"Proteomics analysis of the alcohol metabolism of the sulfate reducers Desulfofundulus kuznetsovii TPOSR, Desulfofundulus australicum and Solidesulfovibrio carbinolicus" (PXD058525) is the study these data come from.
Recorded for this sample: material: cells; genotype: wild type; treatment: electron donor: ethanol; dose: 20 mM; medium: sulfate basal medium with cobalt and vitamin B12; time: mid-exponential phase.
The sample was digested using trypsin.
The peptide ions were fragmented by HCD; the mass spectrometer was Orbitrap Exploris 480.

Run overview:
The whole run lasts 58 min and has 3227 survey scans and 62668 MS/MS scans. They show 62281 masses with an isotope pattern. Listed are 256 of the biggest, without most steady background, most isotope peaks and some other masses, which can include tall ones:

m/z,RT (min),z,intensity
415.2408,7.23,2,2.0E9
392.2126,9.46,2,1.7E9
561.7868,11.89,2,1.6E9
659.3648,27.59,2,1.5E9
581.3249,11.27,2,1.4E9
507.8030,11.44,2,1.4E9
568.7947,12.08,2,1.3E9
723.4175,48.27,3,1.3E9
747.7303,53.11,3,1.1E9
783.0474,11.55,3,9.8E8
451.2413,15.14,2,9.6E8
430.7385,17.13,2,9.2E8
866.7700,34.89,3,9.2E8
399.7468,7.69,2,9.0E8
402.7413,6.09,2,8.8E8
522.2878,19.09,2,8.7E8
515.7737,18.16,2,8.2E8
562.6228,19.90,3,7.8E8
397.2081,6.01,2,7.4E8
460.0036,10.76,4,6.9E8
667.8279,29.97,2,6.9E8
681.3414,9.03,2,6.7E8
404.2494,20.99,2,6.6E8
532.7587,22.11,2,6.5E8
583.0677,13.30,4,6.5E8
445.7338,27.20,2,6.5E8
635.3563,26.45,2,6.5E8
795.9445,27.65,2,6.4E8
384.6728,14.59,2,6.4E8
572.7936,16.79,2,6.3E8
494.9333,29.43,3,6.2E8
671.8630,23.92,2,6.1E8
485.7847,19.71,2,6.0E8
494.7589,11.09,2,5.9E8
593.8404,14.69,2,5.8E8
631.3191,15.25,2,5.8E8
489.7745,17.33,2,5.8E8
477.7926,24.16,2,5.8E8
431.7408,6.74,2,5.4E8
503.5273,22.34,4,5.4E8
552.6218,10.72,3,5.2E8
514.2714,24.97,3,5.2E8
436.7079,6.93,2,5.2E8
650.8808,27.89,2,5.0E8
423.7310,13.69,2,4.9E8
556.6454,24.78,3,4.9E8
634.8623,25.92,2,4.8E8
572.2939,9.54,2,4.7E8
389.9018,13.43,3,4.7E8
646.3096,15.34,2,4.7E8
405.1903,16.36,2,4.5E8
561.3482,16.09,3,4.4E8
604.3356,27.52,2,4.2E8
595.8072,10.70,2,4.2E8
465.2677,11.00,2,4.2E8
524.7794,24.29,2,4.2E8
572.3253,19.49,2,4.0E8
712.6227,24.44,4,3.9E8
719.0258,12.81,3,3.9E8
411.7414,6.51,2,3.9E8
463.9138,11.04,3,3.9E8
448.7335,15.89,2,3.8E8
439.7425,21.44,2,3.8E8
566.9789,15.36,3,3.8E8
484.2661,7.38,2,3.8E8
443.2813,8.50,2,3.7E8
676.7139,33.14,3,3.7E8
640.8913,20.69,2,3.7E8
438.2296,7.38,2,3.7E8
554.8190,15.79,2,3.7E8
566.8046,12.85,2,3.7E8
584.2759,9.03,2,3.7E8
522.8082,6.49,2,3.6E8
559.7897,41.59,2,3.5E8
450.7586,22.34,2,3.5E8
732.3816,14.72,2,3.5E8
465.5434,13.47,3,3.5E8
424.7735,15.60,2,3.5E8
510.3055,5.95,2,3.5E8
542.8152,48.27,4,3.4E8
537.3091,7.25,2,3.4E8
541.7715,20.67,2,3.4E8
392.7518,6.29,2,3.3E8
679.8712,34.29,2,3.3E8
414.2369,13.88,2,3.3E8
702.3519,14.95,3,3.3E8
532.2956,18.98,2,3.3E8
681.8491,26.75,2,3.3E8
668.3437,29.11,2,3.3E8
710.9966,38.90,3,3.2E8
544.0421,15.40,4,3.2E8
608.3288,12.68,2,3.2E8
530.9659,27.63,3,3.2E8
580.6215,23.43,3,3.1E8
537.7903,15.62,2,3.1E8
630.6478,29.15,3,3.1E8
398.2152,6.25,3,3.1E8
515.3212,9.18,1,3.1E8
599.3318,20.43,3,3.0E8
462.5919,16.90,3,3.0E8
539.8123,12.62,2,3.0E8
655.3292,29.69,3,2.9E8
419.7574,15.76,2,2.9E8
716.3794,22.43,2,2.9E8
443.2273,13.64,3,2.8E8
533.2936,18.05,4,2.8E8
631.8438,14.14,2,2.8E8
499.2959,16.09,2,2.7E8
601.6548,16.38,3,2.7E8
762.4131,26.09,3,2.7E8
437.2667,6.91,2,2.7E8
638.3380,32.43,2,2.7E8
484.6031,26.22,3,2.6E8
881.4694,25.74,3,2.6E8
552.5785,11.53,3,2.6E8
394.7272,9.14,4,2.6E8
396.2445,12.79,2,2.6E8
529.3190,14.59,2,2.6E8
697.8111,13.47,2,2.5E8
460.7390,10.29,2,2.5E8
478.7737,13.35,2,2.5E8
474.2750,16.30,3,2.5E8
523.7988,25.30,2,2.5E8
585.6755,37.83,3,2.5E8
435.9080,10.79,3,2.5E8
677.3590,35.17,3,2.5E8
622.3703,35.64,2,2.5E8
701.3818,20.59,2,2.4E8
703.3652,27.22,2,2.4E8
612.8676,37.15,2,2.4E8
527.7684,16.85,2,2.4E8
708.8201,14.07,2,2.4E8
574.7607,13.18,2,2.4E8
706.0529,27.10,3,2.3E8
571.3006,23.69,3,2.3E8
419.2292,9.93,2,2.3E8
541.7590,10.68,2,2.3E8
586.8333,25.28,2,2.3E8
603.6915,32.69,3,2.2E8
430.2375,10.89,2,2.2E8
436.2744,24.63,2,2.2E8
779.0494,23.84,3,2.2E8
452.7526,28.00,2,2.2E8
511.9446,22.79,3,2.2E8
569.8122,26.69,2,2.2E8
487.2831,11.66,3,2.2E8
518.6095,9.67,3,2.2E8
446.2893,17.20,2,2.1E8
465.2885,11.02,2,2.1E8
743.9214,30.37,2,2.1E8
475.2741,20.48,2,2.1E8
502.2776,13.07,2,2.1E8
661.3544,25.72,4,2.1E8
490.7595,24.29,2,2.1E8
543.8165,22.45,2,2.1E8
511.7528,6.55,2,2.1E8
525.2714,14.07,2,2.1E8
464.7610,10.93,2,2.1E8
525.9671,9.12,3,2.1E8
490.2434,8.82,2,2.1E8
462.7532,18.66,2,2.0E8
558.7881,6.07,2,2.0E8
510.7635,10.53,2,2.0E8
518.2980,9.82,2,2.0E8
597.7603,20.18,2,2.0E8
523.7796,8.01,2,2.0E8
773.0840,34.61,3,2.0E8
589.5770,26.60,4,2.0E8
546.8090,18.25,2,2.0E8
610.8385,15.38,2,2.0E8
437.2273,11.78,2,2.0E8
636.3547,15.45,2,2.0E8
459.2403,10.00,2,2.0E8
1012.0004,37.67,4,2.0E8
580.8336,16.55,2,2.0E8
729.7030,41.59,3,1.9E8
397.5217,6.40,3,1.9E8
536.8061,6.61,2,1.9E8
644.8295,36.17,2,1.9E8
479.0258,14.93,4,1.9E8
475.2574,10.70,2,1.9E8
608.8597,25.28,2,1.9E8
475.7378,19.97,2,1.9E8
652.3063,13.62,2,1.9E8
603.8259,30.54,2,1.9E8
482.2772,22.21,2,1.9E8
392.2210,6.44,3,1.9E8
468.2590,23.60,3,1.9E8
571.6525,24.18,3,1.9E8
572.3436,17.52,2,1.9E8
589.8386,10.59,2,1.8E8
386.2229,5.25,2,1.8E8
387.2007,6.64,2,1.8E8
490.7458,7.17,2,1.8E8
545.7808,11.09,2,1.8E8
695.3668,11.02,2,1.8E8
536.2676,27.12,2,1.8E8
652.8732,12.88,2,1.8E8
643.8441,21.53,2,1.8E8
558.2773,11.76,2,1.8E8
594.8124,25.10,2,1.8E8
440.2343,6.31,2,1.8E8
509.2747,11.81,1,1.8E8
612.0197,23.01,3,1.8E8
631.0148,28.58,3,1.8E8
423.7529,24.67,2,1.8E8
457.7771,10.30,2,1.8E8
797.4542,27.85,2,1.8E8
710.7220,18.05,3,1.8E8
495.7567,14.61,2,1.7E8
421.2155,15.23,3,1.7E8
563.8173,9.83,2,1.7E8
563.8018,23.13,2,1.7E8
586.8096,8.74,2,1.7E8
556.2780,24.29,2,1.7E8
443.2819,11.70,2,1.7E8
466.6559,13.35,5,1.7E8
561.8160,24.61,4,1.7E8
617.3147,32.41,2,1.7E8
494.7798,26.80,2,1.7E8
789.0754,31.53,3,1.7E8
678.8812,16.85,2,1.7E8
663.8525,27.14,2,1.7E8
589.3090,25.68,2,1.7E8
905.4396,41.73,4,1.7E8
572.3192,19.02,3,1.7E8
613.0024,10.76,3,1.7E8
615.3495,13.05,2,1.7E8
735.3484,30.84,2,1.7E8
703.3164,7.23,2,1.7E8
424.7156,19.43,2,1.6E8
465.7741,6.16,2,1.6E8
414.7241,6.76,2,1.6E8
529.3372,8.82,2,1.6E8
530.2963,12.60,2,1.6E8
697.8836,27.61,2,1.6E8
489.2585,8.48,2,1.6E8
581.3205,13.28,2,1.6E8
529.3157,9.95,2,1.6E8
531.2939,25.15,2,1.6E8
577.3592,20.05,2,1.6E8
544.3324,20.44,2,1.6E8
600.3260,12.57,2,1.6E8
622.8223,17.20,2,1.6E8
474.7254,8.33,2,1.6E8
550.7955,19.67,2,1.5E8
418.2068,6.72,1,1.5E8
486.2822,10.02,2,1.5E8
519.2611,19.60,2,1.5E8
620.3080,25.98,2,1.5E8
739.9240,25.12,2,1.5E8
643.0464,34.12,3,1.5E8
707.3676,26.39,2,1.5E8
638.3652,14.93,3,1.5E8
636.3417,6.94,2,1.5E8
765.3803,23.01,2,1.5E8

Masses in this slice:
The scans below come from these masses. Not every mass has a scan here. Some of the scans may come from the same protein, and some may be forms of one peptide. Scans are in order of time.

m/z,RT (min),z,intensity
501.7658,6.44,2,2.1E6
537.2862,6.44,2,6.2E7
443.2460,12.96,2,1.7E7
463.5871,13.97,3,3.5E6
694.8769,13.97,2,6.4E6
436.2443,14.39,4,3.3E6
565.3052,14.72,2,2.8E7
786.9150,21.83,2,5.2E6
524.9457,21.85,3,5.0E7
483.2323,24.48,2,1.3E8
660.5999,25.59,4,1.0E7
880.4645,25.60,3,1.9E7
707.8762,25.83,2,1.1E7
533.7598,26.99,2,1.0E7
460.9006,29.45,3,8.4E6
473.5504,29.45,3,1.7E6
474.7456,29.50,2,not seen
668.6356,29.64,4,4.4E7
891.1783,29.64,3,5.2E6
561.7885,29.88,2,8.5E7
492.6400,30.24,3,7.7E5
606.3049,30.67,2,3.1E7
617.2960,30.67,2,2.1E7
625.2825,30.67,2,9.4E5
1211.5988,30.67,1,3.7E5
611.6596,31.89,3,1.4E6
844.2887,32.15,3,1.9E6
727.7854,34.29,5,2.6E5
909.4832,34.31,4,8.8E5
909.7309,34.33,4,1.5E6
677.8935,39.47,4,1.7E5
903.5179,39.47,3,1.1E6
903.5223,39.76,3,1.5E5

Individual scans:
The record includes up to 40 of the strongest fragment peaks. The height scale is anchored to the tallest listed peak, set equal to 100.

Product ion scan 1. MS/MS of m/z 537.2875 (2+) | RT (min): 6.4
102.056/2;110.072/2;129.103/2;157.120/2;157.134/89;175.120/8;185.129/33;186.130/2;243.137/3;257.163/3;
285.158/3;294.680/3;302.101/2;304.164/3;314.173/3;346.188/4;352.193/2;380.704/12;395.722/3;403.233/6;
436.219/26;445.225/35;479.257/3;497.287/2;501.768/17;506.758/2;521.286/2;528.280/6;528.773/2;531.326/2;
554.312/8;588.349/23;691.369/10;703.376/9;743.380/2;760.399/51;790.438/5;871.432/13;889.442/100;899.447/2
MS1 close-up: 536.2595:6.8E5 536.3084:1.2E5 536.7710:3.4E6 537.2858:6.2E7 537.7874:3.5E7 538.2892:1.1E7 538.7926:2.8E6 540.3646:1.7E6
Interpreted peaks: y8 (889.442); a2 (157.134); y7 (760.399); y8(2+) (445.225); b2 (185.129); y8-H2O(2+) (436.219); y5 (588.349); y9(2+) (501.768); y8-H2O (871.432); y7(2+) (380.704); y6 (703.376); y1 (175.120); p-H2O(2+) (528.280); y3 (403.233); y2 (304.164); y5(2+) (294.680); b3 (314.173); internal IE (243.137); p-NH3(2+) (528.773); y4 (531.326); b9 (899.447); imm(E) (102.056); y6(2+) (352.193); internal EGD (302.101); y7-NH3 (743.380)
Top hit: AIEGDGKVER
Confidence: 0.99
Looks chimeric with: GGAVVHGPQPR/2 at m/z 537.80, with b4 (285.158); y4 (497.287); b6 (521.286); y5 (554.312); y6 (691.369); y7 (790.438)

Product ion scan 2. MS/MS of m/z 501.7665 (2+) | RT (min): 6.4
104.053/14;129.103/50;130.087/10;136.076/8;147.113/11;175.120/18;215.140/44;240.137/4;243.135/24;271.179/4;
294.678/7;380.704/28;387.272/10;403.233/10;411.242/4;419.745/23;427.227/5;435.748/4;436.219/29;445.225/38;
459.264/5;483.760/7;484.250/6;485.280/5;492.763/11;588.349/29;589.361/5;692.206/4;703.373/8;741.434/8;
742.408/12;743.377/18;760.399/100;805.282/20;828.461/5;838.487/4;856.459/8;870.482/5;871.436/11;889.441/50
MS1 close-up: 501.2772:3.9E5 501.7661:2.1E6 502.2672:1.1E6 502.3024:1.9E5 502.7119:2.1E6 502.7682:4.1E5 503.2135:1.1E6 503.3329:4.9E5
Relative to scan 1, this peptide measures about 71.04 Da lighter. The two peak together, so the shorter may have broken off the longer in the ion source. Recurring here: scan 1's y3, y5, y5(2+), y6, y7, y7(2+), y8 and y8(2+). Moved by the same mass: that scan's b3 to 243.135 (b2 here).
Interpreted peaks: y7 (760.399); y8 (889.441); a2 (215.140); y8(2+) (445.225); y8-H2O(2+) (436.219); y5 (588.349); y7(2+) (380.704); b2 (243.135); y7-NH3 (743.377); y1 (175.120); y8-H2O (871.436); p-H2O(2+) (492.763); y3 (403.233); y6 (703.373); y5(2+) (294.678)
Top hit: IEGDGKVER
Confidence: 0.99

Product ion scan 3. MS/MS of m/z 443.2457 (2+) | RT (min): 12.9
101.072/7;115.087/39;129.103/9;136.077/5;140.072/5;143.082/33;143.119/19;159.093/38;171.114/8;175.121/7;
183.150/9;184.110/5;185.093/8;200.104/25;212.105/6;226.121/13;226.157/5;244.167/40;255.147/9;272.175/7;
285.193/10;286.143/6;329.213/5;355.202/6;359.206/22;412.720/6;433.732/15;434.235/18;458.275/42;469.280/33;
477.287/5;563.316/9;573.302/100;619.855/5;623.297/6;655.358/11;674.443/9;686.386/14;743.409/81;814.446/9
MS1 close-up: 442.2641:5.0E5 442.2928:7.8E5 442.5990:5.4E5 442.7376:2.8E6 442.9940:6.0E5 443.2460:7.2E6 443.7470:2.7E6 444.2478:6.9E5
Interpreted peaks: y5 (573.302); y7 (743.409); y4 (458.275); a2 (115.087); b2 (143.082); b3 (200.104); y3 (359.206); internal GL-CO (143.119); y6 (686.386); y8 (814.446); y2-NH3 (255.147); internal GL (171.114); internal SP (185.093); y1 (175.121); y2 (272.175); internal GLD (286.143)
Top hit: AAGLDVSPR
Confidence: 0.99

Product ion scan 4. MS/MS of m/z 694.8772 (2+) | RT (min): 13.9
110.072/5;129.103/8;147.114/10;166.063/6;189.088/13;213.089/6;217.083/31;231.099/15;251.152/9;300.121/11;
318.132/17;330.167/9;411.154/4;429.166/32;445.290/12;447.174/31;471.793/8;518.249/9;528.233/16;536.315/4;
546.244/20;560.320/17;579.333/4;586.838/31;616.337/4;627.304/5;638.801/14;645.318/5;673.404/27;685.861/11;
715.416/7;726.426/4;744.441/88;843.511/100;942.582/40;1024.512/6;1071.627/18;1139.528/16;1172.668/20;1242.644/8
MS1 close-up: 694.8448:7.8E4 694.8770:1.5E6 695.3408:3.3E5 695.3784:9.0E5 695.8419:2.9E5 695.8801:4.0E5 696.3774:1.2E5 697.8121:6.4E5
Interpreted peaks: y8 (843.511); y7 (744.441); y9 (942.582); b4-H2O (429.166); b4 (447.174); y11(2+) (586.838); b2 (217.083); y6 (673.404); y11 (1172.668); b5 (546.244); y10 (1071.627); y5 (560.320); b3 (318.132); b5-H2O (528.233); internal ET (231.099); a2 (189.088); y4 (445.290); b3-H2O (300.121); y1 (147.114); a5 (518.249); internal TEV (330.167); b12 (1242.644); y9(2+) (471.793); y1-H2O (129.103); internal ET-H2O (213.089); b6-H2O (627.304); b6 (645.318); y10(2+) (536.315); y7-H2O (726.426)
Top hit: SETEVVAIDRAAK
Confidence: 0.99

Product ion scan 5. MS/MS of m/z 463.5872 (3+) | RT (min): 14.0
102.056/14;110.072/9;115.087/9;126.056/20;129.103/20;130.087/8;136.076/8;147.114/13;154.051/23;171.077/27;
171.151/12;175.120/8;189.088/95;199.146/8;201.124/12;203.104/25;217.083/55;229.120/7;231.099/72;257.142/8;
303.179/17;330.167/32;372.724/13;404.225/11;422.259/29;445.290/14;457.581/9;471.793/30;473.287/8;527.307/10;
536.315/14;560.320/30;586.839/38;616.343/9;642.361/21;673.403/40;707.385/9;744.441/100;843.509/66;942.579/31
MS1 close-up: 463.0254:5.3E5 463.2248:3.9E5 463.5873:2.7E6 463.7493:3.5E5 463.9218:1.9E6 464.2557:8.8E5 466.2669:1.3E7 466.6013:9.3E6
Same neutral mass as scan 4, in a different charge state and at about the same time. Recurring here: that scan's y5, y6, y7, y8, y9, y9(2+), y10(2+) and y11(2+).
Interpreted peaks: y7 (744.441); a2 (189.088); internal ET (231.099); y8 (843.509); b2 (217.083); y6 (673.403); y11(2+) (586.839); internal TEV (330.167); y9 (942.579); y5 (560.320); y9(2+) (471.793); y8(2+) (422.259); internal ET-CO (203.104); y12-H2O(2+) (642.361); y1-H2O (129.103); y10(2+) (536.315); imm(E) (102.056); y4 (445.290); y7(2+) (372.724); y1 (147.114); y2-NH3 (201.124); internal VV-CO (171.151); y10-H2O(2+) (527.307); p-H2O(3+) (457.581); y1-NH3 (130.087); internal VV (199.146); internal EV (229.120)
Top hit: SETEVVAIDRAAK
Confidence: 0.99

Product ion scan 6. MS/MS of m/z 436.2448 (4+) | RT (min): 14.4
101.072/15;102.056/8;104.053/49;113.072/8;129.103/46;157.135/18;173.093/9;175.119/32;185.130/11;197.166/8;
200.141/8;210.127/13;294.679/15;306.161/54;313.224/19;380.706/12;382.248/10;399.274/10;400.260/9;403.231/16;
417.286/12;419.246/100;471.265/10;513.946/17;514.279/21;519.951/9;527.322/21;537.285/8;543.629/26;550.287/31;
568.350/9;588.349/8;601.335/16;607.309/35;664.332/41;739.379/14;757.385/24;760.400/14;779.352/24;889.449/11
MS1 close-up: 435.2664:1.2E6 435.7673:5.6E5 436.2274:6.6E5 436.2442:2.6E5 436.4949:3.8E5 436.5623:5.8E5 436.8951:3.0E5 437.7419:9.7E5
Relative to scan 1, this peptide measures about 668.39 Da heavier. Recurring here: that scan's y1, y3, y5, y5(2+), y7, y7(2+) and y8.
Interpreted peaks: y1 (175.119); y15(3+) (543.629); a2 (157.135); y11(2+) (601.335); y3 (403.231); y5(2+) (294.679); imm(Q) (101.072); y7 (760.400); y7(2+) (380.706); y8 (889.449); b2 (185.130); y14(3+) (519.951); y5 (588.349); y10(2+) (537.285); imm(E) (102.056)
Top hit: LAEQVKAIEGDGKVER
Confidence: 0.99
Looks chimeric with: KALSQDGGMIMR/3 at m/z 436.23, with b2 (200.141); y2 (306.161); b3 (313.224); b4 (400.260); y3 (419.246); y4 (550.287); y5 (607.309); y6 (664.332); b8 (757.385)

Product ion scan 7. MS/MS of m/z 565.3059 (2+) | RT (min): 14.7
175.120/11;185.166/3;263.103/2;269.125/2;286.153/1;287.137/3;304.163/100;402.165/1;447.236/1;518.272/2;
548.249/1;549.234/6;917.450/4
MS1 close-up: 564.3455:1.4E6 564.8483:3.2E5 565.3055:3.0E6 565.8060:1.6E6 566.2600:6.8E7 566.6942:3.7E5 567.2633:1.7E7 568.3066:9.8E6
Interpreted peaks: y1 (175.120); y10 (917.450); a2 (185.166); y6 (518.272); y5 (447.236)
Top hit: VIGDNLAGGASR
Confidence: 0.90

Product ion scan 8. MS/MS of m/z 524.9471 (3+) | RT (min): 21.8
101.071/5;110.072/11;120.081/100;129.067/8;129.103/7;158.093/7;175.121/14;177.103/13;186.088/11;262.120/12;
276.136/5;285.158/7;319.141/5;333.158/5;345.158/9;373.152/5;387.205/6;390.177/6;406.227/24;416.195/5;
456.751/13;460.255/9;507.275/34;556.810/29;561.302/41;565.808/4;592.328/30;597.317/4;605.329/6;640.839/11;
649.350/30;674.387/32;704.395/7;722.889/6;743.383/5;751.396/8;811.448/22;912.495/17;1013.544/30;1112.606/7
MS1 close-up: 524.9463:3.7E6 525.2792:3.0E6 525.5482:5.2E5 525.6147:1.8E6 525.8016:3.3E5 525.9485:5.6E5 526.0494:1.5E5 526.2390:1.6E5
Interpreted peaks: imm(F) (120.081); y5 (561.302); y9(2+) (507.275); y6 (674.387); y12(2+) (649.350); y9 (1013.544); y11(2+) (592.328); y10(2+) (556.810); y7(2+) (406.227); y7 (811.448); y8 (912.495); y1 (175.121); y8(2+) (456.751); internal FN (262.120); internal NA (186.088); y12-NH3(2+) (640.839); imm(H) (110.072); y4 (460.255); b2 (129.067); y14(2+) (751.396); internal NAV (285.158); y10 (1112.606); y1-NH3 (158.093); y13(2+) (722.889); b4 (390.177); a2 (101.071); internal GFN (319.141); internal FNA (333.158); b3 (276.136); b4-NH3 (373.152)
Top hit: AGFNAVTTHITAVDR
Confidence: 0.99

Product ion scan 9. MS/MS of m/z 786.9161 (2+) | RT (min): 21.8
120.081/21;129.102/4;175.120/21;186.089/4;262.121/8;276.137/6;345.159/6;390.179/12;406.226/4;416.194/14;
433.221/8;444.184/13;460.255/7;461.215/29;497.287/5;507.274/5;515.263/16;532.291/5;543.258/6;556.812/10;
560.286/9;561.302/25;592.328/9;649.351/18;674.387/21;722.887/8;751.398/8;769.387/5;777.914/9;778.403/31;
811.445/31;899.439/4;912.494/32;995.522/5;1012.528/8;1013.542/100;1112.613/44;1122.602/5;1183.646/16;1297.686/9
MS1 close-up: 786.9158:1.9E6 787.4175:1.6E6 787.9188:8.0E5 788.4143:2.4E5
Same neutral mass as scan 8, in a different charge state and at about the same time. Recurring here: scan 8's y9, y9(2+), y10, y10(2+), y11(2+), y12(2+), y13(2+) and y14(2+).
Interpreted peaks: y9 (1013.542); y10 (1112.613); y8 (912.494); p-NH3(2+) (778.403); y7 (811.445); b5 (461.215); y5 (561.302); y6 (674.387); y1 (175.120); imm(F) (120.081); y12(2+) (649.351); y11 (1183.646); b4 (390.179); y10(2+) (556.812); y11(2+) (592.328); p-H2O(2+) (777.914); b6 (560.286); y12 (1297.686); y14(2+) (751.398); b10 (1012.528); y13(2+) (722.887); internal FN (262.121); a5 (433.221); y4 (460.255); b6-NH3 (543.258); b3 (276.137); y9(2+) (507.274); a6 (532.291); b9 (899.439); internal NA (186.089); y7(2+) (406.226)
Top hit: AGFNAVTTHITAVDR
Confidence: 0.99

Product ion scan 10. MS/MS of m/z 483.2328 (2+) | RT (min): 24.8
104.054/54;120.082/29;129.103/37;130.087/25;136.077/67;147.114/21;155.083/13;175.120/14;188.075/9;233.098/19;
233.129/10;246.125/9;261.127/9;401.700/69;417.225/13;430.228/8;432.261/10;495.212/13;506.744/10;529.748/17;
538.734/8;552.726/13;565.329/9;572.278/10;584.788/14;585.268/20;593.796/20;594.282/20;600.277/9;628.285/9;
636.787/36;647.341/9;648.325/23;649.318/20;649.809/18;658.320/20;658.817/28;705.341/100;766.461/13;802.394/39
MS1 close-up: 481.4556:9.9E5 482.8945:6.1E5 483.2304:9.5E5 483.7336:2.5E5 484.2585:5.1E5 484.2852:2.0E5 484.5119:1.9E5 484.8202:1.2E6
Interpreted peaks: y5 (705.341); y6(2+) (401.700); imm(Y) (136.077); y6 (802.394); imm(F) (120.082); y4 (648.325); y1 (175.120); internal PG (155.083); a2 (233.129); b5 (628.285); b2 (261.127)
Top hit: YPGFYYR
Confidence: 0.99

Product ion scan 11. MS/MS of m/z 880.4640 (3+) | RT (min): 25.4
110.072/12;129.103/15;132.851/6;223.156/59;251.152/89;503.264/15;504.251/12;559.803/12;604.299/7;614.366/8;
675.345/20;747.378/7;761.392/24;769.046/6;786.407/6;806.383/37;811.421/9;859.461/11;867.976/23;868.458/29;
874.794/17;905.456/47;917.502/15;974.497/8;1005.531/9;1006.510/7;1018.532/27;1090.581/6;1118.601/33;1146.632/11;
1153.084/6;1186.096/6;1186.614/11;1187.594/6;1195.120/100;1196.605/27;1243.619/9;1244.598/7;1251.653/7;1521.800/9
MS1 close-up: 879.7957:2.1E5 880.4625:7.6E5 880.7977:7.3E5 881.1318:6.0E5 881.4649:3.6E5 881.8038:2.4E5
Interpreted peaks: y22(2+) (1195.120); b2 (251.152); a2 (223.156); y9 (905.456); y8 (806.383); b10 (1118.601); y10 (1018.532); y14(2+) (761.392); b15(2+) (867.976); y7 (675.345); p-NH3(3+) (874.794); y5 (503.264); b16(2+) (917.502); imm(H) (110.072); b10(2+) (559.803); internal PYDK (504.251); y11 (1146.632); b15-NH3(2+) (859.461); y22-NH3(2+) (1186.614); b14(2+) (811.421); b9 (1005.531); y14 (1521.800); b17-NH3(2+) (974.497); y23(2+) (1251.653); y6 (604.299); b13(2+) (747.378); y22-H2O(2+) (1186.096)
Top hit: HLPTGREDVIPYDKLVMATGSSPR
Confidence: 0.90

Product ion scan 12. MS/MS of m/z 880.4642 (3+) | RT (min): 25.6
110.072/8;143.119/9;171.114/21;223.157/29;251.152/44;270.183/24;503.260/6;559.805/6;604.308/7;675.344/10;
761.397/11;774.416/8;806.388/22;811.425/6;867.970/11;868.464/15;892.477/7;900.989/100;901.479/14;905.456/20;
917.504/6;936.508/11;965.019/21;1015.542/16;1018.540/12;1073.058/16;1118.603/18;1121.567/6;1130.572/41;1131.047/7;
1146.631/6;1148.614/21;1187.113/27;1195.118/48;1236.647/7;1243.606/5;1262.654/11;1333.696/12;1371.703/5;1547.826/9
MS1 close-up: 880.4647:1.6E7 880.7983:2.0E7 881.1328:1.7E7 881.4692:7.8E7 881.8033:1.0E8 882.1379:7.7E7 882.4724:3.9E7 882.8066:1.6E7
The same precursor as scan 11 and at about the same time. Shared peaks include that scan's y6, y7, y8, y9, y10, y11, y14(2+) and y22(2+).
Interpreted peaks: y22(2+) (1195.118); b2 (251.152); a2 (223.157); y8 (806.388); y9 (905.456); b10 (1118.603); b15(2+) 13C (868.464); y10 (1018.540); b15(2+) (867.970); y14(2+) (761.397); y7 (675.344); imm(H) (110.072); y6 (604.308); y5 (503.260); b16(2+) (917.504); b10(2+) (559.805); b14(2+) (811.425); y11 (1146.631)
Top hit: HLPTGREDVIPYDKLVMATGSSPR
Confidence: 0.90

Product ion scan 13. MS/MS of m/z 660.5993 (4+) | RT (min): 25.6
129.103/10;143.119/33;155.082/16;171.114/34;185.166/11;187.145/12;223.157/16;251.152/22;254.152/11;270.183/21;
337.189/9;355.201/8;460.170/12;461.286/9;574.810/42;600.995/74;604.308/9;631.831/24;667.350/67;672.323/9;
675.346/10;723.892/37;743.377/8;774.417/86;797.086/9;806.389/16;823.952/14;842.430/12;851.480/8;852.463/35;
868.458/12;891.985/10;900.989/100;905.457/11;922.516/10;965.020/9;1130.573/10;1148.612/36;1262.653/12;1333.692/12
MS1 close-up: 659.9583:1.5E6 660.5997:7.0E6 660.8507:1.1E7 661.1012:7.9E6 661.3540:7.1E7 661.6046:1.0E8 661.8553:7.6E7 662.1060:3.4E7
Same neutral mass as scan 11, at another charge and at about the same time. Shared peaks include that scan's b2, y6, y7, y8 and y9.
Interpreted peaks: b2 (251.152); y8 (806.389); a2 (223.157); y9 (905.457); y7 (675.346); y6 (604.308); y22(3+) (797.086)
Top hit: HLPTGREDVIPYDKLVMATGSSPR
Confidence: 0.60
Looks chimeric with: AVVIDDTGAPGVTIANPEAFKDASKR/4 at m/z 661.35, with b2 (171.114); b3 (270.183); y4 (461.286); b9 (842.430); y7 (851.480); y8 (922.516); y10 (1148.612); y11 (1262.653); y12 (1333.692)

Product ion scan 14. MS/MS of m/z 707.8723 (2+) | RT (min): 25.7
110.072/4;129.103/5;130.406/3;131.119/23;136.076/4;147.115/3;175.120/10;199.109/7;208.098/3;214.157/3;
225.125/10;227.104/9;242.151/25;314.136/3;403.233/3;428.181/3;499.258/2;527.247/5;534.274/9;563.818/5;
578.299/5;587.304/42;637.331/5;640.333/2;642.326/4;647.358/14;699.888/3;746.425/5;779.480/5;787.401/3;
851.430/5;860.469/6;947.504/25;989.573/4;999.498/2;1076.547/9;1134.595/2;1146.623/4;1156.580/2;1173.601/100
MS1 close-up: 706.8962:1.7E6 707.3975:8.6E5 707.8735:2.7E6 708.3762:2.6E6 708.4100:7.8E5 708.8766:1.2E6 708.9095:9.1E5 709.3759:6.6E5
Interpreted peaks: y10 (1173.601); y10(2+) (587.304); b2 (242.151); y8 (947.504); y5 (647.358); b2-NH3 (225.125); y1 (175.120); internal PE (227.104); y4 (534.274); y9 (1076.547); internal PE-CO (199.109); y7 (860.469); y10-H2O(2+) (578.299); y6 (746.425); internal PESNV (527.247); y11-H2O(2+) (642.326); internal PES (314.136); internal PESN (428.181); y3 (403.233); a2 (214.157); y10-NH3 (1156.580); internal PESNVI (640.333)
Top hit: LQPESNVIMLDR
Confidence: 0.90

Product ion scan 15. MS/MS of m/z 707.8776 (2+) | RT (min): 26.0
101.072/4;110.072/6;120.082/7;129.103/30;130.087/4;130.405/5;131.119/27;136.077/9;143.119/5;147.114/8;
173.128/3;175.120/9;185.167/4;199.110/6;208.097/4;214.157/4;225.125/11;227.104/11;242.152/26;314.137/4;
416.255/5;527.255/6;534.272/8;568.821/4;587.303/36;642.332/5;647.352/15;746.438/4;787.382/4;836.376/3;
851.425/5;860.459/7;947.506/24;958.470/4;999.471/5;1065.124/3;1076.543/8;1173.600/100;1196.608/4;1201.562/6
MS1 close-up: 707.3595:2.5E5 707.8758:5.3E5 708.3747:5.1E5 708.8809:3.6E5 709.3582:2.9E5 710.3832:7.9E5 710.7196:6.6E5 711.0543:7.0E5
Same precursor as scan 14 and at about the same time. The peaks in common include that scan's y4, y5, y6, y7, y8, y9, y10 and y10(2+).
Interpreted peaks: y10 (1173.600); y10(2+) (587.303); b2 (242.152); y8 (947.506); y5 (647.352); internal PE (227.104); b2-NH3 (225.125); y1 (175.120); y9 (1076.543); y4 (534.272); y7 (860.459); internal PE-CO (199.110); y11-H2O(2+) (642.332); internal PES (314.137); y6 (746.438); a2 (214.157); imm(Q) (101.072)
Top hit: LQPESNVIMLDR
Confidence: 0.99

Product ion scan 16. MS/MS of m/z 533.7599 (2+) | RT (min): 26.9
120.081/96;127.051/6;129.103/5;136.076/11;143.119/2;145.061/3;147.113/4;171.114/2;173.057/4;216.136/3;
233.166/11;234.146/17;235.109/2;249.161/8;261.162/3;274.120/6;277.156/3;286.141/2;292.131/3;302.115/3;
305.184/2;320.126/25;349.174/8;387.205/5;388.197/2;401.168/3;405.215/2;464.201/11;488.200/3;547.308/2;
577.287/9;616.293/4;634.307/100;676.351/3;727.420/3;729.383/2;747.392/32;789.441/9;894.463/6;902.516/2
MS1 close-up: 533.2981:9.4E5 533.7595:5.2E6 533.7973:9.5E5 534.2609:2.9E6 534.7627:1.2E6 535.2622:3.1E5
Interpreted peaks: y6 (634.307); imm(F) (120.081); y7 (747.392); b3 (320.126); y2 (234.146); internal FL-CO (233.166); y4 (464.201); y5 (577.287); y3 (349.174); y8 (894.463); y1-H2O (129.103); y1 (147.113); b2 (173.057); y6-H2O (616.293); internal FL (261.162); b3-H2O (302.115); a2 (145.061); a3 (292.131); internal GLDD (401.168); y2-H2O (216.136); internal LG-CO (143.119); internal LG (171.114); internal GLD (286.141); y7-H2O (729.383)
Top hit: GDFLGLDDSK
Confidence: 0.99

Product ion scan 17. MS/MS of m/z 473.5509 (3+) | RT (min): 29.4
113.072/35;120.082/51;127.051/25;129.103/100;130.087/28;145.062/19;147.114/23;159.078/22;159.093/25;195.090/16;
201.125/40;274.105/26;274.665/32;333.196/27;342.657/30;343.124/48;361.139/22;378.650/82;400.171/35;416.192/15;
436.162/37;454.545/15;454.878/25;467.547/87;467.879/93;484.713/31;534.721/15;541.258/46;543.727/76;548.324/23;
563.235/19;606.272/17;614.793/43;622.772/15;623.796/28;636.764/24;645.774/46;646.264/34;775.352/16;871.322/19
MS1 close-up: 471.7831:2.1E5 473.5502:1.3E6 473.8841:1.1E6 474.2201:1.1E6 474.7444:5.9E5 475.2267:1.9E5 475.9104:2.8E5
Interpreted peaks: nothing assigned
Top hit: not identified

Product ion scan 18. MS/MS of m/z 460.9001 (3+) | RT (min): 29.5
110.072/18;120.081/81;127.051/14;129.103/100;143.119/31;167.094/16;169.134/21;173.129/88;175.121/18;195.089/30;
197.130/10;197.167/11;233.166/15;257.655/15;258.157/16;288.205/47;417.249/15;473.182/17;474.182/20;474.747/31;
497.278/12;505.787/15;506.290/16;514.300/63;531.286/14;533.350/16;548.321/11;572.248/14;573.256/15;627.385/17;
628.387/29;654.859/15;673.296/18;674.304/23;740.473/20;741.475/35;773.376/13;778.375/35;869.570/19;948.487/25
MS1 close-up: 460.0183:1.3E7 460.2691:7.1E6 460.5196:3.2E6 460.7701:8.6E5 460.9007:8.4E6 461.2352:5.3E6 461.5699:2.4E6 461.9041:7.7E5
Compared with scan 16, the neutral mass is about 314.17 Da heavier. Shifted by that mass: scan 16's y2 to 548.321 (y4 here), y4 to 778.375 (y6 here), y6 to 948.487 (y8 here).
Interpreted peaks: y1-H2O (129.103); imm(F) (120.081); y6 (778.375); y8(2+) (474.747); y8 (948.487); y9(2+) (531.286); y4 (548.321)
Top hit: GDFLGLDDSKWK
Confidence: 0.90
Looks chimeric with: SLGHYDVPVKLLPELR/4 at m/z 459.77, with y1 (175.121); y2 (288.205); y3 (417.249); y4 (514.300); y5 (627.385); b6 (673.296); y6 (740.473)

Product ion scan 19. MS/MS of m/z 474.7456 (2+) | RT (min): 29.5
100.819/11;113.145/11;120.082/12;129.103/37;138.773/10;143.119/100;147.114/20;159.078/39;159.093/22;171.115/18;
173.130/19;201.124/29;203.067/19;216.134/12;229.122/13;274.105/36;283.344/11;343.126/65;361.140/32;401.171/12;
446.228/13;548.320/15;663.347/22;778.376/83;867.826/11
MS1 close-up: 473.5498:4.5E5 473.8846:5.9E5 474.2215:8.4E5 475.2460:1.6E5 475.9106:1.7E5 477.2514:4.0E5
Interpreted peaks: a2 (143.119); y6 (778.376); y1-H2O (129.103); imm(W) (159.093); y5 (663.347); y1 (147.114); internal DS (203.067); b2 (171.115); y4 (548.320); y7(2+) (446.228); b4 (401.171); internal SK (216.134)
Top hit: GLDDSKWK
Confidence: 0.99

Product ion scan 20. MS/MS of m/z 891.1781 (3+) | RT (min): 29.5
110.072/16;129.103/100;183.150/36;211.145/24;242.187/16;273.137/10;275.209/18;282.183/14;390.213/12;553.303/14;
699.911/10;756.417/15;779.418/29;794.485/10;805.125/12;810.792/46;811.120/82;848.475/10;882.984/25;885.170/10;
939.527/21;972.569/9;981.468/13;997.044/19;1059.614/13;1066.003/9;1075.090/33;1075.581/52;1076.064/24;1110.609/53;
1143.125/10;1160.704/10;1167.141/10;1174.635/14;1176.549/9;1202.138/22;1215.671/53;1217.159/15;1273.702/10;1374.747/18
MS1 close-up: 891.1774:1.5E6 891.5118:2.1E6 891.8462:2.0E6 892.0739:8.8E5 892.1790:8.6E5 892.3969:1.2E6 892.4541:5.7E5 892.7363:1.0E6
Interpreted peaks: y1-H2O (129.103); y22(2+) (1110.609); y24(2+) (1215.671); internal LP-CO (183.150); y21(2+) (1075.090); y17(2+) (882.984); internal LP (211.145); y18(2+) (939.527); y19(2+) (997.044); y13 (1374.747); y2 (275.209); imm(H) (110.072); b2 (242.187); y14(2+) (756.417); internal PIAGVD (553.303); b6-NH3(2+) (282.183); y11 (1174.635); y10 (1059.614); p-H2O(3+) (885.170); b12 (1160.704); y23(2+) (1167.141); b8 (794.485); y12 (1273.702); b14(2+) (699.911); y25(3+) (848.475); y9 (972.569)
Top hit: KLPIAGVDLPGVHTVDSLEAAEAIKK
Confidence: 0.99

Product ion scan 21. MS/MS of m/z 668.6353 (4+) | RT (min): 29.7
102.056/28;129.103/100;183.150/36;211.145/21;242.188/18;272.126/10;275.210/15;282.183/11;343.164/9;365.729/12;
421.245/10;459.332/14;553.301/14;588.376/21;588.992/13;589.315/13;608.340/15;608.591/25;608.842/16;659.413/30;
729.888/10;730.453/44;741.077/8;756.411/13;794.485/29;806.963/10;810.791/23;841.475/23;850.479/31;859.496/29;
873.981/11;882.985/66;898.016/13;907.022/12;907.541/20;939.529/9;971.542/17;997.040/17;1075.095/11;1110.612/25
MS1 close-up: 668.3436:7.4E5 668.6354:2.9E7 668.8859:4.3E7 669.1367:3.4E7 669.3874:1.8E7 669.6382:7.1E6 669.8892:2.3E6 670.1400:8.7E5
The same neutral mass as scan 20, at another charge and at about the same time. The peaks in common include scan 20's b8, y2, y14(2+), y17(2+), y18(2+), y19(2+), y21(2+) and y22(2+).
Interpreted peaks: y1-H2O (129.103); y17(2+) (882.985); y7 (730.453); internal LP-CO (183.150); b17(2+) (850.479); y6 (659.413); b8 (794.485); y8 (859.496); imm(E) (102.056); y22(2+) (1110.612); y24(4+) 13C (608.591); y24(3+) (810.791); internal LP (211.145); y5 (588.376); b2 (242.188); b19(2+) (971.542); y19(2+) (997.040); y24(4+) 13C2 (608.842); y24(4+) (608.340); y2 (275.210); internal PIAGVD (553.301); y4 (459.332); y14(2+) (756.411); b18-H2O(2+) (898.016); y17(3+) (588.992); y7(2+) (365.729); b18(2+) (907.022); b6-NH3(2+) (282.183); y21(2+) (1075.095); y17-H2O(2+) (873.981); y8-H2O(2+) (421.245); internal GVD (272.126); b16(2+) (806.963); y18(2+) (939.529); internal AGVD (343.164)
Top hit: KLPIAGVDLPGVHTVDSLEAAEAIKK
Confidence: 0.99

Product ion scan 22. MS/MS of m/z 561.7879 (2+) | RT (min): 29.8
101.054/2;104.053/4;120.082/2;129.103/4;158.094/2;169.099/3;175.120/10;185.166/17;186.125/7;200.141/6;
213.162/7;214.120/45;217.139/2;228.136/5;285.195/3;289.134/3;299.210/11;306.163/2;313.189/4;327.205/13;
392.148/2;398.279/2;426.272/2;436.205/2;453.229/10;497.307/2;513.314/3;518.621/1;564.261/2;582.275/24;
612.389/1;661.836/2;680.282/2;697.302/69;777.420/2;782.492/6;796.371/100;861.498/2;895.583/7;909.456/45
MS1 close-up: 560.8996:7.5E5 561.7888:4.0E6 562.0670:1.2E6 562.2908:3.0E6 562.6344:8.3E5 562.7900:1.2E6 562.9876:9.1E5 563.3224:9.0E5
Interpreted peaks: y6 (796.371); y5 (697.302); b3 (214.120); y7 (909.456); y4 (582.275); internal VI-CO (185.166); b4 (327.205); a4 (299.210); y1 (175.120); y3 (453.229); internal VI (213.162); a3 (186.125); imm(M) (104.053); y2-NH3 (289.134); internal DEF (392.148); y2 (306.163); imm(F) (120.082); y3-NH3 (436.205); a5 (398.279); y5-NH3 (680.282); y4-H2O (564.261); y1-NH3 (158.094); b5 (426.272)
Top hit: GGVIVDEFMR
Confidence: 0.99

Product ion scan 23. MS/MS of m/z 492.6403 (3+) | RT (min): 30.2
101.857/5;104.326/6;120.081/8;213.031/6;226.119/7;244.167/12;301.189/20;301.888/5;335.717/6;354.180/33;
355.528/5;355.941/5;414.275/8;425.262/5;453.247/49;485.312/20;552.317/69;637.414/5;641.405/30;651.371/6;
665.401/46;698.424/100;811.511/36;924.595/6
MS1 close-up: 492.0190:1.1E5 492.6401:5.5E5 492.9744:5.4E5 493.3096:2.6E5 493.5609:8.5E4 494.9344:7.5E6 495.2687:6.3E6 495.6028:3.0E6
Interpreted peaks: y8 (698.424); b5 (552.317); b4 (453.247); b6 (665.401); y9 (811.511); b3 (354.180); y7 (641.405); y3 (301.189); y5 (485.312); y2 (244.167); y4 (414.275); b2 (226.119); y10 (924.595)
Top hit: PQQVVIIGGVALGPK
Confidence: 0.99

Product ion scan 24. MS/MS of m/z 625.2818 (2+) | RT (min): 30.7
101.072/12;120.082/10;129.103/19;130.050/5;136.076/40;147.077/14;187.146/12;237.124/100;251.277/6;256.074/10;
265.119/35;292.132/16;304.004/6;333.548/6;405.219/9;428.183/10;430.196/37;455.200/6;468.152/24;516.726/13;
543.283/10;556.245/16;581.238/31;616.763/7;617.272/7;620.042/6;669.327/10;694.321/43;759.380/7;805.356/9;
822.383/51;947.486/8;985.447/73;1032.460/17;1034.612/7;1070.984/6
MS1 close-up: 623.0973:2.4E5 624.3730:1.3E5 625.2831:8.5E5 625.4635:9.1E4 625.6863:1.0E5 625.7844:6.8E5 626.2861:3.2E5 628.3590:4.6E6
Interpreted peaks: a2 (237.124); y8 (985.447); y7 (822.383); y6 (694.321); imm(Y) (136.076); b2 (265.119); y5 (581.238); y4 (468.152); b8 (1032.460); b4 (556.245); internal YQ (292.132); y1 (147.077); imm(Q) (101.072); b5 (669.327); b3 (428.183); internal YQI (405.219); y7-NH3 (805.356); p-NH3(2+) (616.763); y1-NH3 (130.050)
Top hit: TYYQIIPDAQ with a potassium ion in place of a proton (+37.956 Da); the site is not settled
Confidence: 0.90

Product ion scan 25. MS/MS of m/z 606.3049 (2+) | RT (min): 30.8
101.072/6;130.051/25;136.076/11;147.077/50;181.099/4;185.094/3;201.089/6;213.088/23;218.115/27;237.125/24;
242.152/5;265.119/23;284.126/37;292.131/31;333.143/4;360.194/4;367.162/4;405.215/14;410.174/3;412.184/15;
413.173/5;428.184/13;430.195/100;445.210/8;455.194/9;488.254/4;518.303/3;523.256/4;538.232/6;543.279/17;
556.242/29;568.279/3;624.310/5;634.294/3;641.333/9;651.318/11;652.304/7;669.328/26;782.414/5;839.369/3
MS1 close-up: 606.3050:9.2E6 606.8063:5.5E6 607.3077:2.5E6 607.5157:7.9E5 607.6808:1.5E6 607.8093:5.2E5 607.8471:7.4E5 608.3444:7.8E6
Against scan 24, this peptide measures about 37.95 Da lighter. Recurring here: scan 24's b2, b3, b4, b5 and y1. Shifted by that mass: scan 24's y4 to 430.195, y5 to 543.279.
Interpreted peaks: y4 (430.195); y1 (147.077); internal PDA (284.126); internal YQ (292.131); b4 (556.242); y2 (218.115); b5 (669.328); y1-NH3 (130.051); a2 (237.125); b2 (265.119); internal PD (213.088); y5 (543.279); y4-H2O (412.184); internal YQI (405.215); b3 (428.184); b5-H2O (651.318); imm(Y) (136.076); a5 (641.333); internal YYQ (455.194); b5-NH3 (652.304); b4-H2O (538.232); imm(Q) (101.072); y2-NH3 (201.089); y4-NH3 (413.173); b6 (782.414); internal QI (242.152); y3 (333.143); internal YQII (518.303); internal YYQI (568.279); b3-H2O (410.174); internal PD-CO (185.094)
Top hit: TYYQIIPDAQ
Confidence: 0.99

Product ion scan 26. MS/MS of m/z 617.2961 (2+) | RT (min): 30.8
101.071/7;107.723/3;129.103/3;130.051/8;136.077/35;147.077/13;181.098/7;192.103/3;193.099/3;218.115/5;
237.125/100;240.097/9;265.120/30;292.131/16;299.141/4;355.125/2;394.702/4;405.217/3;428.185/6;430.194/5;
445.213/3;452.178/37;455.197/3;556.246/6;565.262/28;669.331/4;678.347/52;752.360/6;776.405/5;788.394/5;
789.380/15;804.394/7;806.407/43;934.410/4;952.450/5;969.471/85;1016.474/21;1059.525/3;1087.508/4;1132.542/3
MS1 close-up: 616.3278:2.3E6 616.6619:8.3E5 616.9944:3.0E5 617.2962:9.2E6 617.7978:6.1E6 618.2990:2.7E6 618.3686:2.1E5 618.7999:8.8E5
Against scan 25, this peptide measures about 21.98 Da heavier. Shared peaks include scan 25's b2, b3, b4, b5, y1 and y2. Moved by the same mass: scan 25's y3 to 355.125, y4 to 452.178, y5 to 565.262.
Interpreted peaks: a2 (237.125); y8 (969.471); y6 (678.347); y7 (806.407); y4 (452.178); imm(Y) (136.077); b2 (265.120); y5 (565.262); b8 (1016.474); internal YQ (292.131); y7-NH3 (789.380); y1 (147.077); y1-NH3 (130.051); imm(Q) (101.071); b4 (556.246); b3 (428.185); y7-H2O (788.394); y8-NH3 (952.450); y2 (218.115); b9 (1087.508); b5 (669.331); y9 (1132.542); a9 (1059.525); internal YQI (405.217); internal YYQ (455.197); y3 (355.125)
Top hit: TYYQIIPDAQ with a sodium ion in place of a proton (+21.982 Da); the site is not settled
Confidence: 0.90

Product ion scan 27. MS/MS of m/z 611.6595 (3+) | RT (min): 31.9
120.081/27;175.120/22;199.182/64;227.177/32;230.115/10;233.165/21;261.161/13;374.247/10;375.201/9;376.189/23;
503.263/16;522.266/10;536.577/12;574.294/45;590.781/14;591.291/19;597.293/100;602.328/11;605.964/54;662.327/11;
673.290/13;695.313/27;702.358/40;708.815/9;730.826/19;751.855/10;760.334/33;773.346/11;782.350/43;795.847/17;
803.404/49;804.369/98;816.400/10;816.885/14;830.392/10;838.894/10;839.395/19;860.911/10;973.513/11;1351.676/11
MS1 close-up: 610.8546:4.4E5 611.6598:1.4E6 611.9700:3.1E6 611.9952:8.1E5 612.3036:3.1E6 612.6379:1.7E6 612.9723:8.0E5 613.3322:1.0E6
Interpreted peaks: y7 (803.404); y5 (574.294); y6 (702.358); imm(F) (120.081); b3 (376.189); y1 (175.120); a2 (233.165); y4 (503.263); b2 (261.161); y9 (973.513); internal AGT (230.115); y3 (375.201)
Top hit: LFDLAAAGTGLTQAQAER
Confidence: 0.99

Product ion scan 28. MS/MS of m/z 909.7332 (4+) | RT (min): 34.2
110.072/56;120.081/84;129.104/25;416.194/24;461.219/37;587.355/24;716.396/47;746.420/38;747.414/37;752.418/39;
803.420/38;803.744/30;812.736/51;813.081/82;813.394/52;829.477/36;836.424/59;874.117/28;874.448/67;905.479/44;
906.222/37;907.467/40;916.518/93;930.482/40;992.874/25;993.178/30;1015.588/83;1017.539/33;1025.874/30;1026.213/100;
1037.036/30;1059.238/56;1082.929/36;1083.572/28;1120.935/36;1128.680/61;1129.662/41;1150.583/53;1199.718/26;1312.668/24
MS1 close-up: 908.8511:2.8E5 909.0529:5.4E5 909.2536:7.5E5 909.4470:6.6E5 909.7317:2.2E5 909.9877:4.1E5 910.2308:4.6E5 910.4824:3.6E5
Interpreted peaks: y27(3+) 13C (1026.213); y8 (916.518); imm(F) (120.081); y9 (1015.588); b24(3+) 13C (874.448); y10 (1128.680); b23(3+) (836.424); imm(H) (110.072); b22(3+) (812.736); y6 (716.396); y19(3+) (746.420); b5 (461.219); y7 (829.477); y27(3+) (1025.874); b19(2+) (1037.036); b24(3+) (874.117); y11 (1199.718); y5 (587.355)
Top hit: AGFNAVTTHITAVDRAHFYPEHALVSLELVAER selected as M+1
Confidence: 0.90

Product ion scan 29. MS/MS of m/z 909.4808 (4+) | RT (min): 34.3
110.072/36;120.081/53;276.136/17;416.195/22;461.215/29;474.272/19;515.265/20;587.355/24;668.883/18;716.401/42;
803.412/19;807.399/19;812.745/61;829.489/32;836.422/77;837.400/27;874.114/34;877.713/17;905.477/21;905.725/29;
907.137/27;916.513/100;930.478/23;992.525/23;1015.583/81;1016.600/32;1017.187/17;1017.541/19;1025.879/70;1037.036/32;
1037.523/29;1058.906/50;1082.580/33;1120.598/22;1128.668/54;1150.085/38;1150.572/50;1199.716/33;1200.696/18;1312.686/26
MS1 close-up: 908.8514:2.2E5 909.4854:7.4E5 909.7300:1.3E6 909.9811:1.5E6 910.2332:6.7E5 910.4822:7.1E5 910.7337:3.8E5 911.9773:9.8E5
Interpreted peaks: y8 (916.513); y9 (1015.583); b23(3+) (836.422); y27(3+) (1025.879); b22(3+) (812.745); y10 (1128.668); imm(F) (120.081); y28(3+) (1058.906); y6 (716.401); b21(2+) (1150.085); imm(H) (110.072); b24(3+) (874.114); y11 (1199.716); y29(3+) (1082.580); b19(2+) (1037.036); y7 (829.489); b5 (461.215); b25(3+) (907.137); y5 (587.355); y30(3+) (1120.598); y4 (474.272); y12(2+) (668.883); b3 (276.136)
Top hit: AGFNAVTTHITAVDRAHFYPEHALVSLELVAER
Confidence: 0.90

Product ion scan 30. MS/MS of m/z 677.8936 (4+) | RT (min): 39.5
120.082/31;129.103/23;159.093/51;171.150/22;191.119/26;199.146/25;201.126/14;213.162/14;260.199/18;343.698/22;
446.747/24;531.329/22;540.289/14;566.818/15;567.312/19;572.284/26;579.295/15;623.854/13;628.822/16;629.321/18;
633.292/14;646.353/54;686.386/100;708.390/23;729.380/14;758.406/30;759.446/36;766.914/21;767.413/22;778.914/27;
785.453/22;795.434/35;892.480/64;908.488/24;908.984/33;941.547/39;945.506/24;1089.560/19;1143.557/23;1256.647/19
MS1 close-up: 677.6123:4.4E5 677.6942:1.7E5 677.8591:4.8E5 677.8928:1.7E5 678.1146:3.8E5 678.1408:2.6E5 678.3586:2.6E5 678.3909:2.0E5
Interpreted peaks: y7 (686.386); y10 (941.547); b11(2+) (572.284); b2 (199.146); b11 (1143.557); y1-H2O (129.103); a2 (171.150); y7(2+) (343.698); y8 (785.453); b12 (1256.647); b12(2+) 13C (629.321); b12(2+) (628.822); y2-NH3 (201.126); b7 (729.380)
Top hit: VVTDKGEVEADLVILSVGVVPNSGLAK
Confidence: 0.90

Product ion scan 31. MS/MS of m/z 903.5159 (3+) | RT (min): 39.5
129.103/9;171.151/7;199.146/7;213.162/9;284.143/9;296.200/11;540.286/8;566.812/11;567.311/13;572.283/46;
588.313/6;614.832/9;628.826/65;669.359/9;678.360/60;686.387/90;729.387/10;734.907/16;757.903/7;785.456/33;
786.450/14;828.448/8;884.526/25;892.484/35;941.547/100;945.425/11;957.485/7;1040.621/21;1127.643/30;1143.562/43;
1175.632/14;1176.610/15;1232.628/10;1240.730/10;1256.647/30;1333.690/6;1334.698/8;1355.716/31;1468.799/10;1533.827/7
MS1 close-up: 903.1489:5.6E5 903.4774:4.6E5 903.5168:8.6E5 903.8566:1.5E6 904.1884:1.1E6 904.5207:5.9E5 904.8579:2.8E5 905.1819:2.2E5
Same neutral mass as scan 30, in a different charge state and at about the same time. Shared peaks include scan 30's b7, b11, b11(2+), b12, b12(2+), y7, y8 and y10.
Interpreted peaks: y10 (941.547); y7 (686.387); b12(2+) (628.826); b13(2+) (678.360); b11(2+) (572.283); b11 (1143.562); y8 (785.456); b13 (1355.716); b12 (1256.647); y12 (1127.643); y9 (884.526); y11 (1040.621); b14(2+) (734.907); internal VVP (296.200); b7 (729.387); y13 (1240.730); b14 (1468.799); y7-NH3 (669.359); y1-H2O (129.103); internal LV (213.162); b8 (828.448); b2 (199.146); a2 (171.151)
Top hit: VVTDKGEVEADLVILSVGVVPNSGLAK
Confidence: 0.99

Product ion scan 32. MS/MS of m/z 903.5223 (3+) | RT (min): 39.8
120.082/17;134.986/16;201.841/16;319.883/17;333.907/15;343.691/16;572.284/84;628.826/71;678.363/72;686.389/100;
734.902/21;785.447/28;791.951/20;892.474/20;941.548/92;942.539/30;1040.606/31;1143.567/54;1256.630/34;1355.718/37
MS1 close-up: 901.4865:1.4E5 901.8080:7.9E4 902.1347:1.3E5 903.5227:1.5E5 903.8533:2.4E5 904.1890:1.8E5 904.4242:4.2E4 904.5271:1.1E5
The same neutral mass as scan 30, in a different charge state and at about the same time. Shared peaks include scan 30's b11, b11(2+), b12, b12(2+), y7, y7(2+), y8 and y10.
Interpreted peaks: y7 (686.389); y10 (941.548); b11(2+) (572.284); b13(2+) (678.363); b12(2+) (628.826); b11 (1143.567); b13 (1355.718); b12 (1256.630); y11 (1040.606); y8 (785.447); b14(2+) (734.902); y7(2+) (343.691)
Top hit: VVTDKGEVEADLVILSVGVVPNSGLAK
Confidence: 0.90

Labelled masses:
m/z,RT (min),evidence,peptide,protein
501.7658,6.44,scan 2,IEGDGKVER,Pyridine nucleotide-disulfide oxidoreductase (A0A4P6HMG7)
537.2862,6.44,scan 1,AIEGDGKVER,Pyridine nucleotide-disulfide oxidoreductase (A0A4P6HMG7)
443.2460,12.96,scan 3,AAGLDVSPR,Pyridine nucleotide-disulfide oxidoreductase (A0A4P6HMG7)
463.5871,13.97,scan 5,SETEVVAIDRAAK,Pyridine nucleotide-disulfide oxidoreductase (A0A4P6HMG7)
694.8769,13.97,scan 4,SETEVVAIDRAAK,Pyridine nucleotide-disulfide oxidoreductase (A0A4P6HMG7)
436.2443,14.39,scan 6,LAEQVKAIEGDGKVER,Pyridine nucleotide-disulfide oxidoreductase (A0A4P6HMG7)
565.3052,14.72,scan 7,VIGDNLAGGASR,Pyridine nucleotide-disulfide oxidoreductase (A0A4P6HMG7)
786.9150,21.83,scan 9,AGFNAVTTHITAVDR,Pyridine nucleotide-disulfide oxidoreductase (A0A4P6HMG7)
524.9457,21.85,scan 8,AGFNAVTTHITAVDR,Pyridine nucleotide-disulfide oxidoreductase (A0A4P6HMG7)
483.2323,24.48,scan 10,YPGFYYR,aprA
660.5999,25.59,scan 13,HLPTGREDVIPYDKLVMATGSSPR (uncertain),"Pyridine nucleotide-disulfide oxidoreductase (A0A4P6HMG7), if the peptide is right"
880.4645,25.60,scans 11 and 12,HLPTGREDVIPYDKLVMATGSSPR,Pyridine nucleotide-disulfide oxidoreductase (A0A4P6HMG7)
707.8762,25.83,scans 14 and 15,LQPESNVIMLDR,Pyridine nucleotide-disulfide oxidoreductase (A0A4P6HMG7)
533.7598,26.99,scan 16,GDFLGLDDSK,aprA
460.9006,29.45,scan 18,GDFLGLDDSKWK,aprA
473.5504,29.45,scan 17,unknown,-
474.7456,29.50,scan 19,GLDDSKWK,aprA
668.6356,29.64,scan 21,KLPIAGVDLPGVHTVDSLEAAEAIKK,Pyridine nucleotide-disulfide oxidoreductase (A0A4P6HMG7)
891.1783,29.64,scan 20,KLPIAGVDLPGVHTVDSLEAAEAIKK,Pyridine nucleotide-disulfide oxidoreductase (A0A4P6HMG7)
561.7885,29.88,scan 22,GGVIVDEFMR,Pyridine nucleotide-disulfide oxidoreductase (A0A4P6HMG7)
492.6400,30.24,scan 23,PQQVVIIGGVALGPK,Pyridine nucleotide-disulfide oxidoreductase (A0A4P6HMG7)
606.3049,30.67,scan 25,TYYQIIPDAQ,aprA
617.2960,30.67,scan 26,TYYQIIPDAQ + a sodium ion in place of a proton (+21.982 Da) (site open),aprA
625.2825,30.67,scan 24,"TYYQIIPDAQ plus a potassium ion in place of a proton (+37.956 Da), site not determined",aprA
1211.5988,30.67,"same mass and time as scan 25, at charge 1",TYYQIIPDAQ,aprA
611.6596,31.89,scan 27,LFDLAAAGTGLTQAQAER,Pyridine nucleotide-disulfide oxidoreductase (A0A4P6HMG7)
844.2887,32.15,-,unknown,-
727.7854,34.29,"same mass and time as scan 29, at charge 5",AGFNAVTTHITAVDRAHFYPEHALVSLELVAER,Pyridine nucleotide-disulfide oxidoreductase (A0A4P6HMG7)
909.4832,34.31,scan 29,AGFNAVTTHITAVDRAHFYPEHALVSLELVAER,Pyridine nucleotide-disulfide oxidoreductase (A0A4P6HMG7)
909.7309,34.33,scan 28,AGFNAVTTHITAVDRAHFYPEHALVSLELVAER selected as M+1,Pyridine nucleotide-disulfide oxidoreductase (A0A4P6HMG7)
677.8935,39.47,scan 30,VVTDKGEVEADLVILSVGVVPNSGLAK,Pyridine nucleotide-disulfide oxidoreductase (A0A4P6HMG7)
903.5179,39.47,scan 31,VVTDKGEVEADLVILSVGVVPNSGLAK,Pyridine nucleotide-disulfide oxidoreductase (A0A4P6HMG7)
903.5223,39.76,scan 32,VVTDKGEVEADLVILSVGVVPNSGLAK,Pyridine nucleotide-disulfide oxidoreductase (A0A4P6HMG7)

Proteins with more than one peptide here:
- Scans 1, 2, 3, 4, 5, 6, 7, 8, 9, 11, 12, 14, 15, 20, 21, 22, 23, 27, 28, 29, 30, 31 and 32: 15 peptides of Pyridine nucleotide-disulfide oxidoreductase (C3Y92_14575, A0A4P6HMG7, Solidesulfovibrio carbinolicus). These scans cover residues 2-16, 24-35, 84-96, 102-151, 220-281, 319-330 and 342-392 of its 567 residues. Scan 13 may belong here too.
- Scans 10, 16, 18, 19, 24, 25 and 26: 5 peptides of Adenylyl-sulfate reductase subunit alpha (aprA, A0A4P6HRV0, Solidesulfovibrio carbinolicus). These scans cover residues 619-637 and 657-666 of its 666 residues.